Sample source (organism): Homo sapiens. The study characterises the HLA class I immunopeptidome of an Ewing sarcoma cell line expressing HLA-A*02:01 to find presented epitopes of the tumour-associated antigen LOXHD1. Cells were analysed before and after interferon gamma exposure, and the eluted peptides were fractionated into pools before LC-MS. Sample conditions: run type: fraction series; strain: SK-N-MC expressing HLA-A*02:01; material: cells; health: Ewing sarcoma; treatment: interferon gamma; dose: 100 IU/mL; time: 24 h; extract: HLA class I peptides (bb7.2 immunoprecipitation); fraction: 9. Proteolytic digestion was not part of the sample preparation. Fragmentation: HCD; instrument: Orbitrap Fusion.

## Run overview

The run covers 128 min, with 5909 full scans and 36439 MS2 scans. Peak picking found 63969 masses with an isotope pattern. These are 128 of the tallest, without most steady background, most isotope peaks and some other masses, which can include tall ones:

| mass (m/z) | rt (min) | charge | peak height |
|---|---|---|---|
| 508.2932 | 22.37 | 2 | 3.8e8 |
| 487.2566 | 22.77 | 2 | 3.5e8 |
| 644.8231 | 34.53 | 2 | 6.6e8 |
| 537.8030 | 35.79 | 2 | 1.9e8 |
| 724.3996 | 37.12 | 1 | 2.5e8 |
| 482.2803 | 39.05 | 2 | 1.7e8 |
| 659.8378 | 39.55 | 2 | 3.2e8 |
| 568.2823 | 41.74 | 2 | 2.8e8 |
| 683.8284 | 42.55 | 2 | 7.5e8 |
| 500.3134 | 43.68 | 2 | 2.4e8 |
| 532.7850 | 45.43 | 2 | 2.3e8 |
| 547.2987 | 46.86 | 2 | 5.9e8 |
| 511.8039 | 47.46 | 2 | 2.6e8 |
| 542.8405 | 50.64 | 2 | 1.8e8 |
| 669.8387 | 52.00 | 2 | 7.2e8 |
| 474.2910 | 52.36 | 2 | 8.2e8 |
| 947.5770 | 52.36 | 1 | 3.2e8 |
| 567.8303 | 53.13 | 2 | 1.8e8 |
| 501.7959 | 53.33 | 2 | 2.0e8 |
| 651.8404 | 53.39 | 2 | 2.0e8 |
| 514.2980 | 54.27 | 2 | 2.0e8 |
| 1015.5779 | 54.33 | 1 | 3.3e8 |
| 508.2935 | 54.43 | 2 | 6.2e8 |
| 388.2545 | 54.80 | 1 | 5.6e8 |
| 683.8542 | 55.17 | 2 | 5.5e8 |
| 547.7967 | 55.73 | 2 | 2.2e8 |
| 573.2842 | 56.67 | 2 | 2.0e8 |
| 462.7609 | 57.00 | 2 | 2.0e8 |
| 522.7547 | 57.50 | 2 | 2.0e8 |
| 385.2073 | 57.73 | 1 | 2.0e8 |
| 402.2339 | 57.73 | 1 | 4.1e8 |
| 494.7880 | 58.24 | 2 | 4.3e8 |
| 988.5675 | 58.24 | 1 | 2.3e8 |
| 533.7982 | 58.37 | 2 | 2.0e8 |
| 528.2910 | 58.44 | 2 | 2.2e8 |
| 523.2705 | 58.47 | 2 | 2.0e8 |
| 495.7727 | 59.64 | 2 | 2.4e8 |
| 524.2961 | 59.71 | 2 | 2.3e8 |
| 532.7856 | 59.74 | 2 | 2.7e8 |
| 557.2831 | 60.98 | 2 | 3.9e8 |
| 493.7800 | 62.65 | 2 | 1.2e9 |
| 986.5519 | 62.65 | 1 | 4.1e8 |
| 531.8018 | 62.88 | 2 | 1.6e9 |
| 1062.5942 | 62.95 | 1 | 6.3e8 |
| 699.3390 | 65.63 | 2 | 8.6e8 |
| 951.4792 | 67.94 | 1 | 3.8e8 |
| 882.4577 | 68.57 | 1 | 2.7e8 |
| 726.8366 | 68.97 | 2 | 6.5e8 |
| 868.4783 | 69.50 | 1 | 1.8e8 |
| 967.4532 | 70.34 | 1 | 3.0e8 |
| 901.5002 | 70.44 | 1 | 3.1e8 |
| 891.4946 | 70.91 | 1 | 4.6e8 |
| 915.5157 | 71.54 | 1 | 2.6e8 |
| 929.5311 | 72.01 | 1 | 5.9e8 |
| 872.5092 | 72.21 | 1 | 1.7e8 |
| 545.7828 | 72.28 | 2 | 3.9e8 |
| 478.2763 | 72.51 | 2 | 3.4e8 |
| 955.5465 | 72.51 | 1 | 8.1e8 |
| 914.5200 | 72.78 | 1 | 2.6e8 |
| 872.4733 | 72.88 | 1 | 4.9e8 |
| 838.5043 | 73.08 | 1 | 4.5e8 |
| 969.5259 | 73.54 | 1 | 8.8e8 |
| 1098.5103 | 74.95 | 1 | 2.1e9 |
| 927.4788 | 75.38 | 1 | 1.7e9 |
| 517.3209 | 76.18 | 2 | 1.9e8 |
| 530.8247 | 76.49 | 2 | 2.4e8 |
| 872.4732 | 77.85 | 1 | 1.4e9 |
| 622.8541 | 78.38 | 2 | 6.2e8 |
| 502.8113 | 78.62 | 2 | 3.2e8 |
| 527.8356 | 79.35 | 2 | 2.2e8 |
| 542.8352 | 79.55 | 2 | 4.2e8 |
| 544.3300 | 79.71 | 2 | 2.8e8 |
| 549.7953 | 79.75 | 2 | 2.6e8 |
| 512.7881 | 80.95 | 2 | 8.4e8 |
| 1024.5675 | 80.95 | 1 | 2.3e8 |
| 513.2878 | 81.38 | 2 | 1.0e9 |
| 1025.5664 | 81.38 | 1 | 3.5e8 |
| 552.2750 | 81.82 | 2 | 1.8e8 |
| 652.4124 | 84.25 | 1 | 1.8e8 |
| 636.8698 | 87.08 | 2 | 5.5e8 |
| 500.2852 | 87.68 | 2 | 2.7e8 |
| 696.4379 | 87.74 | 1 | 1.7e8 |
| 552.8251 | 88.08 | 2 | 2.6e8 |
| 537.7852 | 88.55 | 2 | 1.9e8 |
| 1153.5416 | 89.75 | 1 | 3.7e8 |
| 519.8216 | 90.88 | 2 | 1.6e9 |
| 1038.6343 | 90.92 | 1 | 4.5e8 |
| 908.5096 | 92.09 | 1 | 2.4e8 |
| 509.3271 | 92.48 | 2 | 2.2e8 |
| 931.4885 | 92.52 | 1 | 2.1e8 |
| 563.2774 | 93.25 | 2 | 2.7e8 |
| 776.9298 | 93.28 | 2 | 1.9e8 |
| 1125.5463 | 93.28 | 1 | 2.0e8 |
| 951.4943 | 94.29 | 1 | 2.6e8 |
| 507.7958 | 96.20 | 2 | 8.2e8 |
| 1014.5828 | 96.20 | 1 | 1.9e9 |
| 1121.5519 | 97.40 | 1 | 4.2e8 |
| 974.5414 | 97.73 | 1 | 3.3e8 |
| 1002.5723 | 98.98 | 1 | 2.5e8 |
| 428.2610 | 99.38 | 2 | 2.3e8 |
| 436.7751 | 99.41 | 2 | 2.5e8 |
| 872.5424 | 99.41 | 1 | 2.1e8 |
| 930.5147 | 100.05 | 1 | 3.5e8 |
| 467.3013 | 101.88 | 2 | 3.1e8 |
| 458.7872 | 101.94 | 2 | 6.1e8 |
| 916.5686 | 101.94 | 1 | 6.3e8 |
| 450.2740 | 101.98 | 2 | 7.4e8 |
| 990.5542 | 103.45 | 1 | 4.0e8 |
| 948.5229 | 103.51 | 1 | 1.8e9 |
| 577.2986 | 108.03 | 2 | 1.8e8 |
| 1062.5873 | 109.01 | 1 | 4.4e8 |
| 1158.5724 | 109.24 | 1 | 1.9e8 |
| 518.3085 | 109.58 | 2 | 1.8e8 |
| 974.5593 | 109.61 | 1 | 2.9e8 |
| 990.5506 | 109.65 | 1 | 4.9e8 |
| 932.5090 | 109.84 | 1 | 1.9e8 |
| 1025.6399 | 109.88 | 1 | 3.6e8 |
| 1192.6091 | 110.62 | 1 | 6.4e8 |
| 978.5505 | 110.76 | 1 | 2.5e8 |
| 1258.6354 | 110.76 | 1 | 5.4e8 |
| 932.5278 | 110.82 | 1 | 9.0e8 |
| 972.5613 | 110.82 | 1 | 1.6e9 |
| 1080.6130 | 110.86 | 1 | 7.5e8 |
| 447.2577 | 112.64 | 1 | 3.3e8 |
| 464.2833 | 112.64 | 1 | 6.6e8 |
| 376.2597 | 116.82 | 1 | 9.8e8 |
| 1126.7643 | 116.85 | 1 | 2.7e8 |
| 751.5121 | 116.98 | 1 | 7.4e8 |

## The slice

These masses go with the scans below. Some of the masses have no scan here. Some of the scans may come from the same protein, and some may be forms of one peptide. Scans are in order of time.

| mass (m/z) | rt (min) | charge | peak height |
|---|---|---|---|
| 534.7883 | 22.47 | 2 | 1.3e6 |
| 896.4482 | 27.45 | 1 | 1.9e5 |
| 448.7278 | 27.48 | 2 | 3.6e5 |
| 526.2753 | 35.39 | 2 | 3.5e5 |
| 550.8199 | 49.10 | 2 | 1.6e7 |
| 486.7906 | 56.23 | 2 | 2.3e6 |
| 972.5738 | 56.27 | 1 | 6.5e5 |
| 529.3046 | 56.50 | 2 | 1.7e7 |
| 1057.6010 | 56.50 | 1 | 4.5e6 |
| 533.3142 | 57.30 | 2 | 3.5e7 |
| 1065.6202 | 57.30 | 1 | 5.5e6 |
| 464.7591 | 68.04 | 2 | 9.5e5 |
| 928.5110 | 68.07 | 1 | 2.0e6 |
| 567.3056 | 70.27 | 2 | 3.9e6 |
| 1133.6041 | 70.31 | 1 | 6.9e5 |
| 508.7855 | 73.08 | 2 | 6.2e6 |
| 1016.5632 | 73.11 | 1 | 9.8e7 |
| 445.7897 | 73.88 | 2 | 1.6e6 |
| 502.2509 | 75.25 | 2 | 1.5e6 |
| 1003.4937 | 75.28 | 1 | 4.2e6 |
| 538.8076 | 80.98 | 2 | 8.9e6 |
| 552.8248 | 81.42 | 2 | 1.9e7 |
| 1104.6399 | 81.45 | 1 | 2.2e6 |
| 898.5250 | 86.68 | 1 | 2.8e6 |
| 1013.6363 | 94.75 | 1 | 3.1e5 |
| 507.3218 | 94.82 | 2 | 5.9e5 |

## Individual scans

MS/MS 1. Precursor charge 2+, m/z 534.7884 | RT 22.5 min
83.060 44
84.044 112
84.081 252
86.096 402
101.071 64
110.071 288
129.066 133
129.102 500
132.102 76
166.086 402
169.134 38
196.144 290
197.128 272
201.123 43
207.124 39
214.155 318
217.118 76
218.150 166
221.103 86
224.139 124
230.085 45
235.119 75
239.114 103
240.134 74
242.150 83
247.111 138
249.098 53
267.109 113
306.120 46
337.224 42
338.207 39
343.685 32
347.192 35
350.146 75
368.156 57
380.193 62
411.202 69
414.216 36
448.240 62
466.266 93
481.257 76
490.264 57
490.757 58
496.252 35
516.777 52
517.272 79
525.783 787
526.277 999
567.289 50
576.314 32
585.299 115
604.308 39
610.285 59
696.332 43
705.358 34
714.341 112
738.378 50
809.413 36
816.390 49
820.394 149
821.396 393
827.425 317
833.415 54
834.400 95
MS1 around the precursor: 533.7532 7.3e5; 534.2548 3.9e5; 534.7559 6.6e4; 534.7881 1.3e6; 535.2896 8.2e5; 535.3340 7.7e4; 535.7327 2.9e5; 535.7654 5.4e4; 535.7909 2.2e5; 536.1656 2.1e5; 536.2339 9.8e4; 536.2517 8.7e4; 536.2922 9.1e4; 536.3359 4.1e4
Ranked matches:
#1 QIIEHTEKA [99%]
Protein: Diacylglycerol kinase delta (DGKD, Q16760)
Explained peaks: immonium E-H2O (84.044); immonium K-NH3 (84.081); immonium L/I (86.096); a1 (101.071); immonium H (110.071); y2-NH3 (201.123); a2 (214.155); y2 (218.150); internal HT-H2O (221.103); b2-H2O (224.139); internal HT (239.114); b2 (242.150); internal EH-H2O (249.098); internal EH (267.109); b3-H2O (337.224); b3-NH3 (338.207); y3 (347.192); internal EHT-H2O (350.146); internal EHT (368.156); internal IEH (380.193); y7(2+) (414.216); y4 (448.240); b4-H2O (466.266); b8-H2O(2+) (481.257); b8(2+) (490.264); internal HTEK (496.252); prec-H2O(2+) (525.783); prec-NH3(2+) (526.277); y5-H2O (567.289); y5 (585.299); b5-NH3 (604.308); y6-H2O (696.332); b6-NH3 (705.358); y6 (714.341); y7-H2O (809.413); y7 (827.425); b7-H2O (833.415); b7-NH3 (834.400)

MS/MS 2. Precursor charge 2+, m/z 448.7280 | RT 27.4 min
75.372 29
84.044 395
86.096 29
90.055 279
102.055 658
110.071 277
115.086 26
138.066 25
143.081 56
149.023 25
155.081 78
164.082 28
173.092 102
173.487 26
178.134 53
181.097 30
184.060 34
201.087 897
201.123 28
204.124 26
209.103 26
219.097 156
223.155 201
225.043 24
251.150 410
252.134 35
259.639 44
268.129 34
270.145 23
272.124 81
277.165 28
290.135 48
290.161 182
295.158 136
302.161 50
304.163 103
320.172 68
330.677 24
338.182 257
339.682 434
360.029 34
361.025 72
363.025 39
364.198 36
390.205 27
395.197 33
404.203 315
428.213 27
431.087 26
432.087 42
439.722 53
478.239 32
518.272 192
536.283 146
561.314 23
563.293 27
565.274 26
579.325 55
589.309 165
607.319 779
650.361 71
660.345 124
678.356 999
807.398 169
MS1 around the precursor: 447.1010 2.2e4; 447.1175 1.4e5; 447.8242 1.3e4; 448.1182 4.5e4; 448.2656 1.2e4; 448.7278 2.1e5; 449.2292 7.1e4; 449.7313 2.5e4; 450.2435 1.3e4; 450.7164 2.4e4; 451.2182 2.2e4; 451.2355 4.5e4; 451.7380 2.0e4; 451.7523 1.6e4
Ranked matches:
#1 HLSPTAAEA [99%]
Protein: Na(+)/H(+) exchange regulatory cofactor NHE-RF2 (NHERF2, Q15599)
Explained peaks: immonium E-H2O (84.044); immonium L/I (86.096); y1 (90.055); immonium E (102.055); immonium H (110.071); internal AA-CO (115.086); internal AA (143.081); internal TA-H2O (155.081); internal TA (173.092); y2-H2O (201.087); internal LS (201.123); y2 (219.097); a2 (223.155); b2 (251.150); internal PTA-H2O (252.134); b5-H2O(2+) (259.639); internal PTA (270.145); y3-H2O (272.124); y3 (290.135); b6-H2O(2+) (295.158); b6(2+) (304.163); b3-H2O (320.172); b7-H2O(2+) (330.677); b3 (338.182); b7(2+) (339.682); b8-H2O(2+) (395.197); b8(2+) (404.203); prec-H2O(2+) (439.722); b5-H2O (518.272); b5 (536.283); a6 (579.325); b6-H2O (589.309); b6 (607.319); a7 (650.361); b7-H2O (660.345); b7 (678.356); b8 (807.398)

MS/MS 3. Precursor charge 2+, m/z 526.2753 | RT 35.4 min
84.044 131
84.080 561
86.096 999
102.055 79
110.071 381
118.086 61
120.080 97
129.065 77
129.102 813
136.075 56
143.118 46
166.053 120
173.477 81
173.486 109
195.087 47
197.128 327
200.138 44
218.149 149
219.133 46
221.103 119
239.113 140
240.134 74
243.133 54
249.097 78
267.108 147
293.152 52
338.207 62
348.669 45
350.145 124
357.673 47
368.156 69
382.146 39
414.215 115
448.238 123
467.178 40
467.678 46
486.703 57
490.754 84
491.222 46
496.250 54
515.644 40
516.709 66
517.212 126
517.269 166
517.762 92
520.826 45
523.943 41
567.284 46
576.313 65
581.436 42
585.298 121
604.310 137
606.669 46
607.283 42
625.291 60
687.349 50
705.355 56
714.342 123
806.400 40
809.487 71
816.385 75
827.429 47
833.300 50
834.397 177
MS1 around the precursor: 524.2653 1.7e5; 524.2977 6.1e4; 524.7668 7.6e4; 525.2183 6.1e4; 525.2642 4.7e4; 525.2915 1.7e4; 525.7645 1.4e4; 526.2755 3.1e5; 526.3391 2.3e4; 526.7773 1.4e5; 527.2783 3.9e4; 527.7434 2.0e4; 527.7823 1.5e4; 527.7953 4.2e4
Against scan 1, this peptide measures about 17.03 Da lighter. Recurring here: scan 1's y2, y4, y5, y6, y7 and y7(2+).
Ranked matches:
#1 [Gln->pyro-Glu]-QIIEHTEKA [99%]
Protein: Diacylglycerol kinase delta (DGKD, Q16760)
Explained peaks: a1 (84.044); immonium K-NH3 (84.080); immonium L/I (86.096); immonium E (102.055); immonium H (110.071); a2 (197.128); y2-H2O (200.138); y2 (218.149); internal HT-H2O (221.103); internal HT (239.113); internal IE (243.133); internal EH-H2O (249.097); internal EH (267.108); y5(2+) (293.152); b3 (338.207); y6-H2O(2+) (348.669); internal EHT-H2O (350.145); y6(2+) (357.673); internal EHT (368.156); y7(2+) (414.215); y4 (448.238); internal HTEK (496.250); prec-H2O(2+) (517.269); prec-NH3(2+) (517.762); y5-H2O (567.284); a5 (576.313); y5 (585.298); b5 (604.310); b6-H2O (687.349); b6 (705.355); y6 (714.342); a7 (806.400); b7-H2O (816.385); y7 (827.429); b7 (834.397)

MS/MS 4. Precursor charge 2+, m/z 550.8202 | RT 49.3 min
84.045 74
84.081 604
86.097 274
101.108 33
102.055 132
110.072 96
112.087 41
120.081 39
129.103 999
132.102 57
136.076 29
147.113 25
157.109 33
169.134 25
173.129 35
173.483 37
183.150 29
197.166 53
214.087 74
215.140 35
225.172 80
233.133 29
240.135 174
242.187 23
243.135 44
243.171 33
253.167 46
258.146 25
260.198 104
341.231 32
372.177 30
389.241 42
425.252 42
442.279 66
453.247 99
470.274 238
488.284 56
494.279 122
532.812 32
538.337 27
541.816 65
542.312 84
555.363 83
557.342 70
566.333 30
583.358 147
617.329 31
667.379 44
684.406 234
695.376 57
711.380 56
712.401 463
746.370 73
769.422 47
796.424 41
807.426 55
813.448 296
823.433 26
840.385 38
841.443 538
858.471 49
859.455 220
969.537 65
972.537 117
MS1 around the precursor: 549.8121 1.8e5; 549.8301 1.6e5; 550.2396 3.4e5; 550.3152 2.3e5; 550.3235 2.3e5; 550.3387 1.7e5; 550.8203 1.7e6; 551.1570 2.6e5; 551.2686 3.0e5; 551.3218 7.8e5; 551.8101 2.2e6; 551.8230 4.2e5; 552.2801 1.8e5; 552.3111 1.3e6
Ranked matches:
#1 RLAELEEKL [90%]
#2 RLEALEEKI [5%]
More than one sequence is compatible with the scan.
Protein: Protein PAT1 homolog 1 (PATL1, Q86TB9)
Explained peaks (first sequence): immonium E-H2O (84.045); immonium K-NH3 (84.081); immonium L/I (86.097); immonium K (101.108); immonium E (102.055); immonium R-NH3 (112.087); y1 (132.102); y2-H2O (242.187); y2-NH3 (243.171); b2-NH3 (253.167); y2 (260.198); b3 (341.231); internal ELE (372.177); y3 (389.241); a4 (442.279); b4-NH3 (453.247); b4 (470.274); prec-H2O(2+) (541.816); prec-NH3(2+) (542.312); a5 (555.363); b5-NH3 (566.333); b5 (583.358); a6 (684.406); b6-NH3 (695.376); b6 (712.401); a7 (813.448); b7-H2O (823.433); b7 (841.443); b8 (969.537)

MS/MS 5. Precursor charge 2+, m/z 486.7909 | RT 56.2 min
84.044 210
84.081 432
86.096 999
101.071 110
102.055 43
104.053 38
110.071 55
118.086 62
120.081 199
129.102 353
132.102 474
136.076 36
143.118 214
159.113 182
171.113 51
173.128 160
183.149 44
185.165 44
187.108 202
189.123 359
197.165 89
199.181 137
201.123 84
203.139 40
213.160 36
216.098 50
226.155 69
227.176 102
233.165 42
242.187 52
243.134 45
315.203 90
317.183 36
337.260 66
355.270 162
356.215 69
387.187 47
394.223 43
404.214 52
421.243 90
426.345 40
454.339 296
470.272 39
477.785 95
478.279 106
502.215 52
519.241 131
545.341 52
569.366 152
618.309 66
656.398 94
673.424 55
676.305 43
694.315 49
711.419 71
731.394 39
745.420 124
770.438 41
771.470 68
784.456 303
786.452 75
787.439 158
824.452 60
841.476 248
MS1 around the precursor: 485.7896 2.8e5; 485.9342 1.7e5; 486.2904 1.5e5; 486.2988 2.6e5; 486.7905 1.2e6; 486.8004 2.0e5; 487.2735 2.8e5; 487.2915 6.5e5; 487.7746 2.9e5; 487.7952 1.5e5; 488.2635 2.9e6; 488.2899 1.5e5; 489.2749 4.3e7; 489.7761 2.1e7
Ranked matches:
#1 KLLVDSQGL [99%]
Protein: SAM and SH3 domain-containing protein 1 (SASH1, O94885)
Explained peaks: immonium Q-NH3 (84.044); immonium K-NH3 (84.081); immonium L/I (86.096); immonium Q (101.071); y1 (132.102); y2-H2O (171.113); internal LV-CO (185.165); y2 (189.123); internal LL-CO (199.181); internal LV (213.160); internal SQ (216.098); internal LL (227.176); b2 (242.187); y3 (317.183); b3-H2O (337.260); b3 (355.270); y4-NH3 (387.187); y4 (404.214); b8(2+) (421.243); a4 (426.345); b4 (454.339); prec-H2O(2+) (477.785); prec-NH3(2+) (478.279); y5-NH3 (502.215); y5 (519.241); b5 (569.366); y6 (618.309); b6 (656.398); y7 (731.394); b7 (784.456); b8-NH3 (824.452); b8 (841.476)

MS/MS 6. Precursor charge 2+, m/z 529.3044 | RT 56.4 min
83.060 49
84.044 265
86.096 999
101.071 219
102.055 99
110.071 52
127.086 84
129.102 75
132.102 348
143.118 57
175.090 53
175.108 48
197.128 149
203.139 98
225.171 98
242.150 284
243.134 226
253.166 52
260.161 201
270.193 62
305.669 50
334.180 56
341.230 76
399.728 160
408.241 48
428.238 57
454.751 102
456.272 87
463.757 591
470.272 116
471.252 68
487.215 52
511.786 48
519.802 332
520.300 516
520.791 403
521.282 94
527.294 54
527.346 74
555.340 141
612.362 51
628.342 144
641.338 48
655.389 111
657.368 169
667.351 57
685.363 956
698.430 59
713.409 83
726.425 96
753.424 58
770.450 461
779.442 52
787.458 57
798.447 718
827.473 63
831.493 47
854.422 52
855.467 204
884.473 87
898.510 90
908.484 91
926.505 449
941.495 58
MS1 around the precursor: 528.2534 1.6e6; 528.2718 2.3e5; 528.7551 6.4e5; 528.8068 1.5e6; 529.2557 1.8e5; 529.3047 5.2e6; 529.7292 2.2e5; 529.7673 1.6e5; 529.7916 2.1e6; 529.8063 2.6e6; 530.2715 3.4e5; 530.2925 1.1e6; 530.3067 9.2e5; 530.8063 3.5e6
Ranked matches:
#1 RLAEGTGLQI [99%]
Protein: RNA-binding protein 39 (RBM39, Q14498)
Explained peaks: immonium E-H2O (84.044); immonium L/I (86.096); immonium Q (101.071); immonium E (102.055); y1 (132.102); y2-H2O (242.150); y2-NH3 (243.134); b2-NH3 (253.166); y2 (260.161); b2 (270.193); b6-H2O(2+) (305.669); b7-H2O(2+) (334.180); b3 (341.230); b8(2+) (399.728); b9-H2O(2+) (454.751); b9(2+) (463.757); b4 (470.272); prec-H2O(2+) (520.300); prec-NH3(2+) (520.791); b5 (527.294); b6 (628.342); a7 (657.368); b7-H2O (667.351); b7 (685.363); a8 (770.450); b8 (798.447); y9-NH3 (884.473); a9 (898.510); b9 (926.505)
Likely also present: RLWVGTGNGV (2+), giving y2 (175.108); b3 (456.272); b4 (555.340); b5 (612.362); b6 (713.409); b9 (941.495)

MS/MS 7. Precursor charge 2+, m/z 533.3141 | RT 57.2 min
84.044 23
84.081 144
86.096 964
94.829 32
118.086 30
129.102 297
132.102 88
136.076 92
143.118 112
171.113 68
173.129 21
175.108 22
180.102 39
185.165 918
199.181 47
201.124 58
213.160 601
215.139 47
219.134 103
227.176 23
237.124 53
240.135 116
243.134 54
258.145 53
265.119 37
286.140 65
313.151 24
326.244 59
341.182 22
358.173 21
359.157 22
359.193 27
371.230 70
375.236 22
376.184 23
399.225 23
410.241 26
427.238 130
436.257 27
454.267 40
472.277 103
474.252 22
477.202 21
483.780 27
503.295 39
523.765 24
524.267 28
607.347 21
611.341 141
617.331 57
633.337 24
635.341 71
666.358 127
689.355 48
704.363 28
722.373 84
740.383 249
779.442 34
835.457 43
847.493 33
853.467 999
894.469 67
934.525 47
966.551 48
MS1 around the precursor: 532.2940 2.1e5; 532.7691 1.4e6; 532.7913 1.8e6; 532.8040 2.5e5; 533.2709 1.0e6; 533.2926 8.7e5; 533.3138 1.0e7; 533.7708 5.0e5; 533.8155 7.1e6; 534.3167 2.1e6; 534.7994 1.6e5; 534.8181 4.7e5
Ranked matches:
#1 VIIEKTYSL [99%]
Protein: Protein PAT1 homolog 1 (PATL1, Q86TB9)
Explained peaks: immonium E-H2O (84.044); immonium K-NH3 (84.081); immonium L/I (86.096); y1 (132.102); immonium Y (136.076); a2 (185.165); internal II-CO (199.181); y2-H2O (201.124); b2 (213.160); internal IE-CO (215.139); y2 (219.134); internal II (227.176); internal TY-CO (237.124); internal EK-H2O (240.135); internal IE (243.134); internal EK (258.145); internal TY (265.119); b3 (326.244); internal EKT-H2O (341.182); internal EKT (359.193); internal IEK (371.230); y7(2+) (427.238); internal IEKT (472.277); y8(2+) (483.780); y5 (611.341); y6-H2O (722.373); y6 (740.383); y7-H2O (835.457); b7 (847.493); y7 (853.467); b8 (934.525); y8 (966.551)
Likely also present: GLDIYQTRV (2+), giving y1 (118.086); b2 (171.113); b3 (286.140); y3 (375.236); b4 (399.225); y4 (503.295); y5 (666.358); y6 (779.442); y7 (894.469)

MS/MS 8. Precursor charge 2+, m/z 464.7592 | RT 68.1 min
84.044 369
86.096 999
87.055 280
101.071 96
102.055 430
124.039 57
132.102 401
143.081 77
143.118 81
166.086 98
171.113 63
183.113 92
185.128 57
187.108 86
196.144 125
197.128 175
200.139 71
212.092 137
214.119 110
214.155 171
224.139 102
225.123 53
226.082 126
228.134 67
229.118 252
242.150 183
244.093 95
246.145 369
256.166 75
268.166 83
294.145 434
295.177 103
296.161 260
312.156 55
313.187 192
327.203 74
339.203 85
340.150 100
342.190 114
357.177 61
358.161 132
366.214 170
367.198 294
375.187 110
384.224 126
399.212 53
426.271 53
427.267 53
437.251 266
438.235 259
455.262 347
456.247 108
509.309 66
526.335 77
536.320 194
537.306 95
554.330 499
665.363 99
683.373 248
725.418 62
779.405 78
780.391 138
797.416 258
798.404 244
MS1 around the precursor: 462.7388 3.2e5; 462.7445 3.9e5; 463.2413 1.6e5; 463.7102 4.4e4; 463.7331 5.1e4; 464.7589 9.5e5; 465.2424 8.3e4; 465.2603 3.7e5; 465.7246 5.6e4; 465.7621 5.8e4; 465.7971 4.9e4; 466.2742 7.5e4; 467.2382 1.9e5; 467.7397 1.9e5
Ranked matches:
#1 QLAAAVENL [99%]
Protein: Exocyst complex component 3 (EXOC3, O60645)
Explained peaks: immonium E-H2O (84.044); immonium L/I (86.096); immonium N (87.055); a1 (101.071); immonium E (102.055); y1 (132.102); internal AA (143.081); internal AV-CO (143.118); internal AV (171.113); internal LA (185.128); internal AAA (214.119); a2 (214.155); b2-H2O (224.139); b2-NH3 (225.123); internal EN-H2O (226.082); y2-H2O (228.134); y2-NH3 (229.118); b2 (242.150); internal EN (244.093); y2 (246.145); internal LAA (256.166); b3-H2O (295.177); b3-NH3 (296.161); b3 (313.187); internal LAAA (327.203); y3-H2O (357.177); y3-NH3 (358.161); b4-H2O (366.214); b4-NH3 (367.198); y3 (375.187); b4 (384.224); a5 (427.267); b5-H2O (437.251); b5-NH3 (438.235); b5 (455.262); prec-NH3(2+) (456.247); a6 (526.335); b6-H2O (536.320); b6-NH3 (537.306); b6 (554.330); b7-H2O (665.363); b7 (683.373); b8-H2O (779.405); b8-NH3 (780.391); b8 (797.416)

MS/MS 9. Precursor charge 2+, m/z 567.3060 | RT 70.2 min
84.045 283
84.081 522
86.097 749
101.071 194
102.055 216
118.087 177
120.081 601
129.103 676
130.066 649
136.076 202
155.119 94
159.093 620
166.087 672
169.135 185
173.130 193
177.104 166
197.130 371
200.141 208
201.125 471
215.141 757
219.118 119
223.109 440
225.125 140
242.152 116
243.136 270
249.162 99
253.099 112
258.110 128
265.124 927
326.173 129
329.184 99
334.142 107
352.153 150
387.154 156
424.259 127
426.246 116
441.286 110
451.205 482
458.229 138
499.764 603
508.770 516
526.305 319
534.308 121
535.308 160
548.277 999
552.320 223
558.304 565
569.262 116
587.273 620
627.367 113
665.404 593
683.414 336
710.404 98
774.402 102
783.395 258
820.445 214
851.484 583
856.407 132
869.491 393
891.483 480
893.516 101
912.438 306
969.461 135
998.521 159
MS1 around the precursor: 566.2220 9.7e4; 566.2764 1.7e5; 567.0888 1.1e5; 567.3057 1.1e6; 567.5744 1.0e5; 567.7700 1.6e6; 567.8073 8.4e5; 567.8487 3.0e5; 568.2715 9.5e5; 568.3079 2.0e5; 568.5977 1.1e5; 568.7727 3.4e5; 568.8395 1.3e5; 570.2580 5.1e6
Ranked matches:
#1 ELAKQLWM[Oxidation]V [99%]
Protein: Exocyst complex component 3 (EXOC3, O60645)
Explained peaks: immonium E-H2O (84.045); immonium K-NH3 (84.081); immonium L/I (86.097); immonium Q (101.071); a1 (102.055); y1 (118.087); immonium W (159.093); internal AK (200.141); a2 (215.141); b2-H2O (225.125); internal QL (242.152); b2 (243.136); y2 (265.124); b4-H2O (424.259); b7-H2O(2+) (426.246); internal LAKQ (441.286); y3 (451.205); b8-H2O(2+) (499.764); b8(2+) (508.770); prec-CH4SO(2+) (535.308); b5-H2O (552.320); prec-H2O(2+) (558.304); b6-H2O (665.404); b6 (683.414); y6 (820.445); b7-H2O (851.484); b7 (869.491); y7 (891.483); b8-H2O (998.521)
Likely also present: SLQEEPVEGF (2+), giving y1 (166.087); b2 (201.125); y2 (223.109); b3 (329.184); y3 (352.153); b4 (458.229); y5 (548.277); b5 (587.273); b7 (783.395); b8 (912.438); b9 (969.461)

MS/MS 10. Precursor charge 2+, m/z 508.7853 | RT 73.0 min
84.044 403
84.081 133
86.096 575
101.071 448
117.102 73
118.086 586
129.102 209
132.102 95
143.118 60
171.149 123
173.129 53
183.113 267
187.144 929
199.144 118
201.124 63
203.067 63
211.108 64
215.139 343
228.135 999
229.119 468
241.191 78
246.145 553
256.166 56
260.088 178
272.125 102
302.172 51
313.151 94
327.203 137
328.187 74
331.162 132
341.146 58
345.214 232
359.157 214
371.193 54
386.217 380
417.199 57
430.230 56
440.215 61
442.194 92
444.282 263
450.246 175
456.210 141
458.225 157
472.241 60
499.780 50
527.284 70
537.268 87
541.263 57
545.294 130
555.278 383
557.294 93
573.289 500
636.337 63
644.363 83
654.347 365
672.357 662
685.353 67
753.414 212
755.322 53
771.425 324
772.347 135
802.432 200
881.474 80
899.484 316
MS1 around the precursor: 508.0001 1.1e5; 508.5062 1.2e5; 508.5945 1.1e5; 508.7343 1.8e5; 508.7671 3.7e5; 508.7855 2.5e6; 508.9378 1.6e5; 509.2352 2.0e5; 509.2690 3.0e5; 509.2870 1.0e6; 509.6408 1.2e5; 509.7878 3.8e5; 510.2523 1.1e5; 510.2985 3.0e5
Ranked matches:
#1 TLSDGVVVQV [99%]
Protein: Ras GTPase-activating protein-binding protein 2 (G3BP2, Q9UN86)
Explained peaks: immonium Q-NH3 (84.044); immonium L/I (86.096); immonium Q (101.071); y1 (118.086); internal VV-CO (171.149); internal LS-CO (173.129); internal LS-H2O (183.113); a2 (187.144); internal VV (199.144); internal LS (201.124); internal SD (203.067); b2 (215.139); y2-H2O (228.135); y2-NH3 (229.119); y2 (246.145); internal GVV (256.166); internal SDG (260.088); internal DGV (272.125); b3 (302.172); y3-H2O (327.203); y3-NH3 (328.187); y3 (345.214); internal SDGV (359.157); internal DGVV (371.193); b4 (417.199); y4 (444.282); b5-H2O (456.210); prec-H2O(2+) (499.780); a6 (545.294); b6-H2O (555.278); b6 (573.289); a7 (644.363); b7-H2O (654.347); b7 (672.357); b8-H2O (753.414); b8 (771.425); y8 (802.432); b9-H2O (881.474); b9 (899.484)

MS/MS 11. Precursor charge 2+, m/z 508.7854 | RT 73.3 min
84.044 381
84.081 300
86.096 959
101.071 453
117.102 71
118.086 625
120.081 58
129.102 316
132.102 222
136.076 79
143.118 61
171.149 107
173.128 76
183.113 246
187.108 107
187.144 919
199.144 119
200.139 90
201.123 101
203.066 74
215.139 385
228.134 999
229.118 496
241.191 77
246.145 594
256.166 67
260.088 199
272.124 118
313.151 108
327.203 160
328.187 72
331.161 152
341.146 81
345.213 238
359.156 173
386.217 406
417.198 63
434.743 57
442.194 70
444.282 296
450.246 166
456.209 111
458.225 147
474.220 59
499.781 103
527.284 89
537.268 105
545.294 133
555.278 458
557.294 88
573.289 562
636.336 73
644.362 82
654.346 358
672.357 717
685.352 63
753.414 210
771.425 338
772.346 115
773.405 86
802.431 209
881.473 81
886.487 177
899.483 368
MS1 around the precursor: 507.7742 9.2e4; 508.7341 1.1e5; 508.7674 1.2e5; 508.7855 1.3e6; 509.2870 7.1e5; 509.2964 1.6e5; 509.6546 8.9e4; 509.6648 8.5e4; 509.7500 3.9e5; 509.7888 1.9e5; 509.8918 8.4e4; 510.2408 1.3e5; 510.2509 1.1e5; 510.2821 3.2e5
Same precursor as scan 10 and at about the same time. The peaks in common include scan 10's b7, b8, b9, y1, y2, y3, y4 and y8.
Ranked matches:
#1 TLSDGVVVQV [99%]
Protein: Ras GTPase-activating protein-binding protein 2 (G3BP2, Q9UN86)
Explained peaks: immonium Q-NH3 (84.044); immonium L/I (86.096); immonium Q (101.071); y1 (118.086); internal VV-CO (171.149); internal LS-CO (173.128); internal LS-H2O (183.113); a2 (187.144); internal VV (199.144); internal LS (201.123); internal SD (203.066); b2 (215.139); y2-H2O (228.134); y2-NH3 (229.118); y2 (246.145); internal GVV (256.166); internal SDG (260.088); internal DGV (272.124); y3-H2O (327.203); y3-NH3 (328.187); y3 (345.213); internal SDGV (359.156); b4 (417.198); y4 (444.282); b5-H2O (456.209); b5 (474.220); prec-H2O(2+) (499.781); a6 (545.294); b6-H2O (555.278); b6 (573.289); a7 (644.362); b7-H2O (654.346); b7 (672.357); b8-H2O (753.414); b8 (771.425); y8 (802.431); b9-H2O (881.473); b9 (899.483)

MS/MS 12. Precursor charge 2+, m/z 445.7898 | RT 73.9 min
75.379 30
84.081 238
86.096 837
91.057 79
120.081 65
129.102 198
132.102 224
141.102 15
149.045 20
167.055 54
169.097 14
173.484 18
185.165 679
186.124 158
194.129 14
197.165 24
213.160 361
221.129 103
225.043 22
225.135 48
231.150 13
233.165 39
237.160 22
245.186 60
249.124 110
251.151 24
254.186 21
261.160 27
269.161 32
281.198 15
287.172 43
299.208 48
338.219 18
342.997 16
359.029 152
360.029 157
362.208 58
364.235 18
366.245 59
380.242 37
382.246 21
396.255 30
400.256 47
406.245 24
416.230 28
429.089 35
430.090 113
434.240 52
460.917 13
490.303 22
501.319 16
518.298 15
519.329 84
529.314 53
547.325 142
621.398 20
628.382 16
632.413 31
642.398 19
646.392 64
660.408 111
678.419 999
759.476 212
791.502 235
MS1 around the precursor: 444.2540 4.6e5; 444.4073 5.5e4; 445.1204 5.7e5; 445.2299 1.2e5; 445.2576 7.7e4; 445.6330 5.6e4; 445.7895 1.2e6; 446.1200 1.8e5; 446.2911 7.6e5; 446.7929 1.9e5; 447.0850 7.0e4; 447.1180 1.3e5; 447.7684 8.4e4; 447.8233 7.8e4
Ranked matches:
#1 VLGKTFLL [90%]
#2 VLSAKFLL [5%]
More than one sequence is compatible with the scan.
Protein: Transcription factor IIIB 90 kDa subunit (BRF1, Q92994)
Explained peaks (first sequence): immonium K-NH3 (84.081); immonium L/I (86.096); immonium F (120.081); y1 (132.102); a2 (185.165); internal GK (186.124); b2 (213.160); internal TF-CO (221.129); internal FL-CO (233.165); y2 (245.186); internal TF (249.124); internal FL (261.160); internal GKT-H2O (269.161); internal GKT (287.172); internal LGK (299.208); internal TFL (362.208); b7(2+) (380.242); y7(2+) (396.255); internal LGKT (400.256); internal GKTF (434.240); internal KTFL (490.303); y5 (621.398); b6-H2O (628.382); b6 (646.392); y6-H2O (660.408); y6 (678.419); b7 (759.476); y7 (791.502)

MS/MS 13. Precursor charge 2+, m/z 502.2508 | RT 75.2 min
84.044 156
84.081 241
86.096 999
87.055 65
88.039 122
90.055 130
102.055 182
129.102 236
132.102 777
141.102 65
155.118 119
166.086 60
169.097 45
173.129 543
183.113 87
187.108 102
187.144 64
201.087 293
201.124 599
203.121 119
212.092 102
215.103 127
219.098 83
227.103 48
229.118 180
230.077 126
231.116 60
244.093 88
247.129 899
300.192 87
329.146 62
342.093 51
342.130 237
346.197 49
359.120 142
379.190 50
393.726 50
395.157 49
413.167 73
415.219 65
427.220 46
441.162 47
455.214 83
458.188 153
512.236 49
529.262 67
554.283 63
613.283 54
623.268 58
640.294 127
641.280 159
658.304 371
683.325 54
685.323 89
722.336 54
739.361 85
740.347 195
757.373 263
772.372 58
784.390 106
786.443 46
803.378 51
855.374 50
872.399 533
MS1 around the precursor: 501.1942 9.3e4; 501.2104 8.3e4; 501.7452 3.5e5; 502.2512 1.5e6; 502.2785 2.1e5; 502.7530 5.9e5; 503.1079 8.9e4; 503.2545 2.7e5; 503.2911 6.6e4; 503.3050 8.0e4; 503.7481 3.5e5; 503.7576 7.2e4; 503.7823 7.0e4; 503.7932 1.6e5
Ranked matches:
#1 SLVDNEVDL [99%]
Protein: Sterol regulatory element-binding protein 2 (SREBF2, Q12772)
Explained peaks: immonium E-H2O (84.044); immonium L/I (86.096); immonium N (87.055); immonium D (88.039); immonium E (102.055); y1 (132.102); a2 (173.129); b2-H2O (183.113); internal VD-CO (187.108); b2 (201.124); internal VD (215.103); y2-H2O (229.118); internal DN (230.077); internal NE (244.093); y2 (247.129); b3 (300.192); internal VDN (329.146); y3 (346.197); internal DNE (359.120); b4 (415.219); internal VDNE (458.188); b5-NH3 (512.236); b5 (529.262); b6-H2O (640.294); b6-NH3 (641.280); b6 (658.304); b7-H2O (739.361); b7-NH3 (740.347); b7 (757.373); y7 (803.378); b8-NH3 (855.374); b8 (872.399)

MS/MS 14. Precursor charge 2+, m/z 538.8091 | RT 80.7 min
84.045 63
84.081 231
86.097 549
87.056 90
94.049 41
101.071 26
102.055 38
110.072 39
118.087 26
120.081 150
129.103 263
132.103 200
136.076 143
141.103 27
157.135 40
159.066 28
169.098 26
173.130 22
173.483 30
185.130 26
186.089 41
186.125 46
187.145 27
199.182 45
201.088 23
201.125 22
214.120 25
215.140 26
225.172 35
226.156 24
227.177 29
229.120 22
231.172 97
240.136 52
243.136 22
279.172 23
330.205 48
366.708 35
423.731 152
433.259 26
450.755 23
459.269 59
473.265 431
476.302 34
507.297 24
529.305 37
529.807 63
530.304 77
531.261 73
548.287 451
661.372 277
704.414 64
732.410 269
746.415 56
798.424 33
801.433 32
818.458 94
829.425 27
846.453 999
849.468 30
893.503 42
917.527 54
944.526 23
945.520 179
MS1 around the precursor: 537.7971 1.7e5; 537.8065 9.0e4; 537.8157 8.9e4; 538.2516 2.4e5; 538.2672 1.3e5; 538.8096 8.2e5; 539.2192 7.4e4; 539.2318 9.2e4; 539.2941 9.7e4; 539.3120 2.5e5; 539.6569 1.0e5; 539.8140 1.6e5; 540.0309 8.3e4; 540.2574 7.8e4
Ranked matches:
#1 RLYDIANVL [99%]
Protein: Transcription factor E2F7 (E2F7, Q96AV8) (or a close relative)
Explained peaks: immonium L/I (86.097); immonium N (87.056); y1 (132.103); immonium Y (136.076); internal IA-CO (157.135); internal IA (185.130); internal AN (186.089); internal NV-CO (186.125); internal DI-CO (201.125); internal NV (214.120); internal DI (229.120); y2 (231.172); b6(2+) (366.708); b7(2+) (423.731); b3 (433.259); b8(2+) (473.265); prec-H2O(2+) (529.807); prec-NH3(2+) (530.304); b4-NH3 (531.261); b4 (548.287); b5 (661.372); a6 (704.414); b6 (732.410); a7 (818.458); b7-NH3 (829.425); b7 (846.453); a8 (917.527); b8 (945.520)

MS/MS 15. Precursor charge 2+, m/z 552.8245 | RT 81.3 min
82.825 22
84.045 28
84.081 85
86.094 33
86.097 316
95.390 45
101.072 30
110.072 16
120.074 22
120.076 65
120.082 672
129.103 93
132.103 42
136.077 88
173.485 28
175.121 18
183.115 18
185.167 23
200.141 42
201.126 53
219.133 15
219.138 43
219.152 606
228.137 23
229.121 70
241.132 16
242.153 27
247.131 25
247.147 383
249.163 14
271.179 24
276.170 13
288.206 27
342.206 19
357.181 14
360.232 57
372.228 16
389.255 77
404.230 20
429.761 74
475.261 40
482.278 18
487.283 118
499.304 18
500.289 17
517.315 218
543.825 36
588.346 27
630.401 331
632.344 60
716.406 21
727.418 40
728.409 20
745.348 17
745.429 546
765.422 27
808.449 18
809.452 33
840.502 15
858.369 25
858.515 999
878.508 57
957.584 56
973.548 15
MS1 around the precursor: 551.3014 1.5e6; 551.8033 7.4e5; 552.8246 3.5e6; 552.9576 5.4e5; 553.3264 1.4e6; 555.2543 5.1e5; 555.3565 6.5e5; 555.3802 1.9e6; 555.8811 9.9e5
Ranked matches:
#1 FVIDLQTRL [99%]
Protein: RNA-binding protein 39 (RBM39, Q14498)
Explained peaks: immonium Q-NH3 (84.045); immonium L/I (86.097); immonium Q (101.072); immonium F (120.082); y1 (132.103); internal ID-CO (201.126); a2 (219.152); internal ID (229.121); internal LQ (242.153); b2 (247.147); y2-NH3 (271.179); y2 (288.206); internal IDL (342.206); internal DLQ (357.181); b3 (360.232); y3-NH3 (372.228); y3 (389.255); y7(2+) (429.761); b4 (475.261); b8(2+) (487.283); y4-H2O (499.304); y4-NH3 (500.289); y4 (517.315); prec-H2O(2+) (543.825); b5 (588.346); y5 (630.401); b6 (716.406); y6-H2O (727.418); y6-NH3 (728.409); y6 (745.429); y7-H2O (840.502); y7 (858.515); y8 (957.584)

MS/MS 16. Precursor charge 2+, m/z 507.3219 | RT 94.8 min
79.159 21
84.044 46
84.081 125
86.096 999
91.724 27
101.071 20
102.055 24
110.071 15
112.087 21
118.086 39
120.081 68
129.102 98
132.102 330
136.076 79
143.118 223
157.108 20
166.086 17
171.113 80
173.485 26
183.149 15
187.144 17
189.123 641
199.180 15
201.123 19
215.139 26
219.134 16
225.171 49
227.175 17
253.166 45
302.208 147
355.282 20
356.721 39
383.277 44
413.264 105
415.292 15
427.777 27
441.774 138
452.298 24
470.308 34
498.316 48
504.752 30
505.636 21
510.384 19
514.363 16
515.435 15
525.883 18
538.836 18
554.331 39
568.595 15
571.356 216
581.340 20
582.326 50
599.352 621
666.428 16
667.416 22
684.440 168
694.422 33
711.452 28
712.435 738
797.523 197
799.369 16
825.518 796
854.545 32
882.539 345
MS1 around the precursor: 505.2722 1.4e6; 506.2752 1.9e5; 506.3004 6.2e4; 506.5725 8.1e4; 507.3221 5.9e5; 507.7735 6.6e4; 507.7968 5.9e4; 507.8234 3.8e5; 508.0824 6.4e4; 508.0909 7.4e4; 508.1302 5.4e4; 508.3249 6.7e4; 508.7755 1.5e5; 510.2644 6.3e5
Ranked matches:
#1 RLLTDILGI [99%]
Protein: Polyribonucleotide nucleotidyltransferase 1, mitochondrial (PNPT1, Q8TCS8)
Explained peaks: immonium L/I (86.096); immonium R-NH3 (112.087); y1 (132.102); y2-H2O (171.113); internal LT-CO (187.144); y2 (189.123); internal LL-CO (199.180); internal LT (215.139); internal LL (227.175); b2-NH3 (253.166); y3 (302.208); a3 (355.282); b6(2+) (356.721); b3 (383.277); b7(2+) (413.264); y4 (415.292); b8(2+) (441.774); prec-H2O(2+) (498.316); a5 (571.356); b5-H2O (581.340); b5-NH3 (582.326); b5 (599.352); a6 (684.440); b6-H2O (694.422); b6 (712.435); a7 (797.523); b7 (825.518); a8 (854.545); b8 (882.539)

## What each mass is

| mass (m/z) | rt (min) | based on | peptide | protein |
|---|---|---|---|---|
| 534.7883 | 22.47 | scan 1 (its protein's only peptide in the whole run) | QIIEHTEKA | DGKD (rests on one peptide) |
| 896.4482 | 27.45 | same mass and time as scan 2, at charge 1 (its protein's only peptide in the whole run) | HLSPTAAEA | NHERF2 (rests on one peptide) |
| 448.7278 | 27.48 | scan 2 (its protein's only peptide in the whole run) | HLSPTAAEA | NHERF2 (rests on one peptide) |
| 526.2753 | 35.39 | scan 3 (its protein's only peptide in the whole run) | [Gln->pyro-Glu]-QIIEHTEKA | DGKD (rests on one peptide) |
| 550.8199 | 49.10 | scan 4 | RLAELEEKL | PATL1 |
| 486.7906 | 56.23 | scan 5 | KLLVDSQGL | SASH1 |
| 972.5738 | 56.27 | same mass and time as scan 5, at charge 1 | KLLVDSQGL | SASH1 |
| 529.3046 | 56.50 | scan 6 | RLAEGTGLQI | RBM39 |
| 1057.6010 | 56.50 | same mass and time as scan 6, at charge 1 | RLAEGTGLQI | RBM39 |
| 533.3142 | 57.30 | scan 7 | VIIEKTYSL | PATL1 |
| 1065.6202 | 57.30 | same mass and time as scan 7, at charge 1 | VIIEKTYSL | PATL1 |
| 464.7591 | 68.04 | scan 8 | QLAAAVENL | EXOC3 |
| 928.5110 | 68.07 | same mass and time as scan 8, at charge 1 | QLAAAVENL | EXOC3 |
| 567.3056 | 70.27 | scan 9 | ELAKQLWM[Oxidation]V | EXOC3 |
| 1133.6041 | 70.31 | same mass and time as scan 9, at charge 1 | ELAKQLWM[Oxidation]V | EXOC3 |
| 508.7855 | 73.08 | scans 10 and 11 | TLSDGVVVQV | G3BP2 |
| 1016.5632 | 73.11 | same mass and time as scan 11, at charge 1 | TLSDGVVVQV | G3BP2 |
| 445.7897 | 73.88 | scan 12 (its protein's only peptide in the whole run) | VLGKTFLL | BRF1 (rests on one peptide) |
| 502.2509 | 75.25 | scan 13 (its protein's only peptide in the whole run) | SLVDNEVDL | SREBF2 (rests on one peptide) |
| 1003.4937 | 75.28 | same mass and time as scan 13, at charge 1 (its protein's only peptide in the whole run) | SLVDNEVDL | SREBF2 (rests on one peptide) |
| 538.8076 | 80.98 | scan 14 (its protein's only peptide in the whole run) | RLYDIANVL | E2F7 (or a close relative) (rests on one peptide) |
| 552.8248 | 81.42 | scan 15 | FVIDLQTRL | RBM39 |
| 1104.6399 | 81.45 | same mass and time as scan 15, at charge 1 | FVIDLQTRL | RBM39 |
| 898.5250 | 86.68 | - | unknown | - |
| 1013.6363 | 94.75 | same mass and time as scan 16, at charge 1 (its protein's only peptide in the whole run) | RLLTDILGI | PNPT1 (rests on one peptide) |
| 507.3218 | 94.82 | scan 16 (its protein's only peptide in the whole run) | RLLTDILGI | PNPT1 (rests on one peptide) |

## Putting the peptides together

- Scans 4 and 7: 2 peptides of Protein PAT1 homolog 1 (PATL1, Q86TB9). These scans cover residues 52-60 and 524-532 of its 770 residues.
- Scans 6 and 15: 2 peptides of RNA-binding protein 39 (RBM39, Q14498). These scans cover residues 362-371 and 395-403 of its 530 residues.
- Scans 8 and 9: 2 peptides of Exocyst complex component 3 (EXOC3, O60645). These scans cover residues 108-116 and 186-194 of its 745 residues.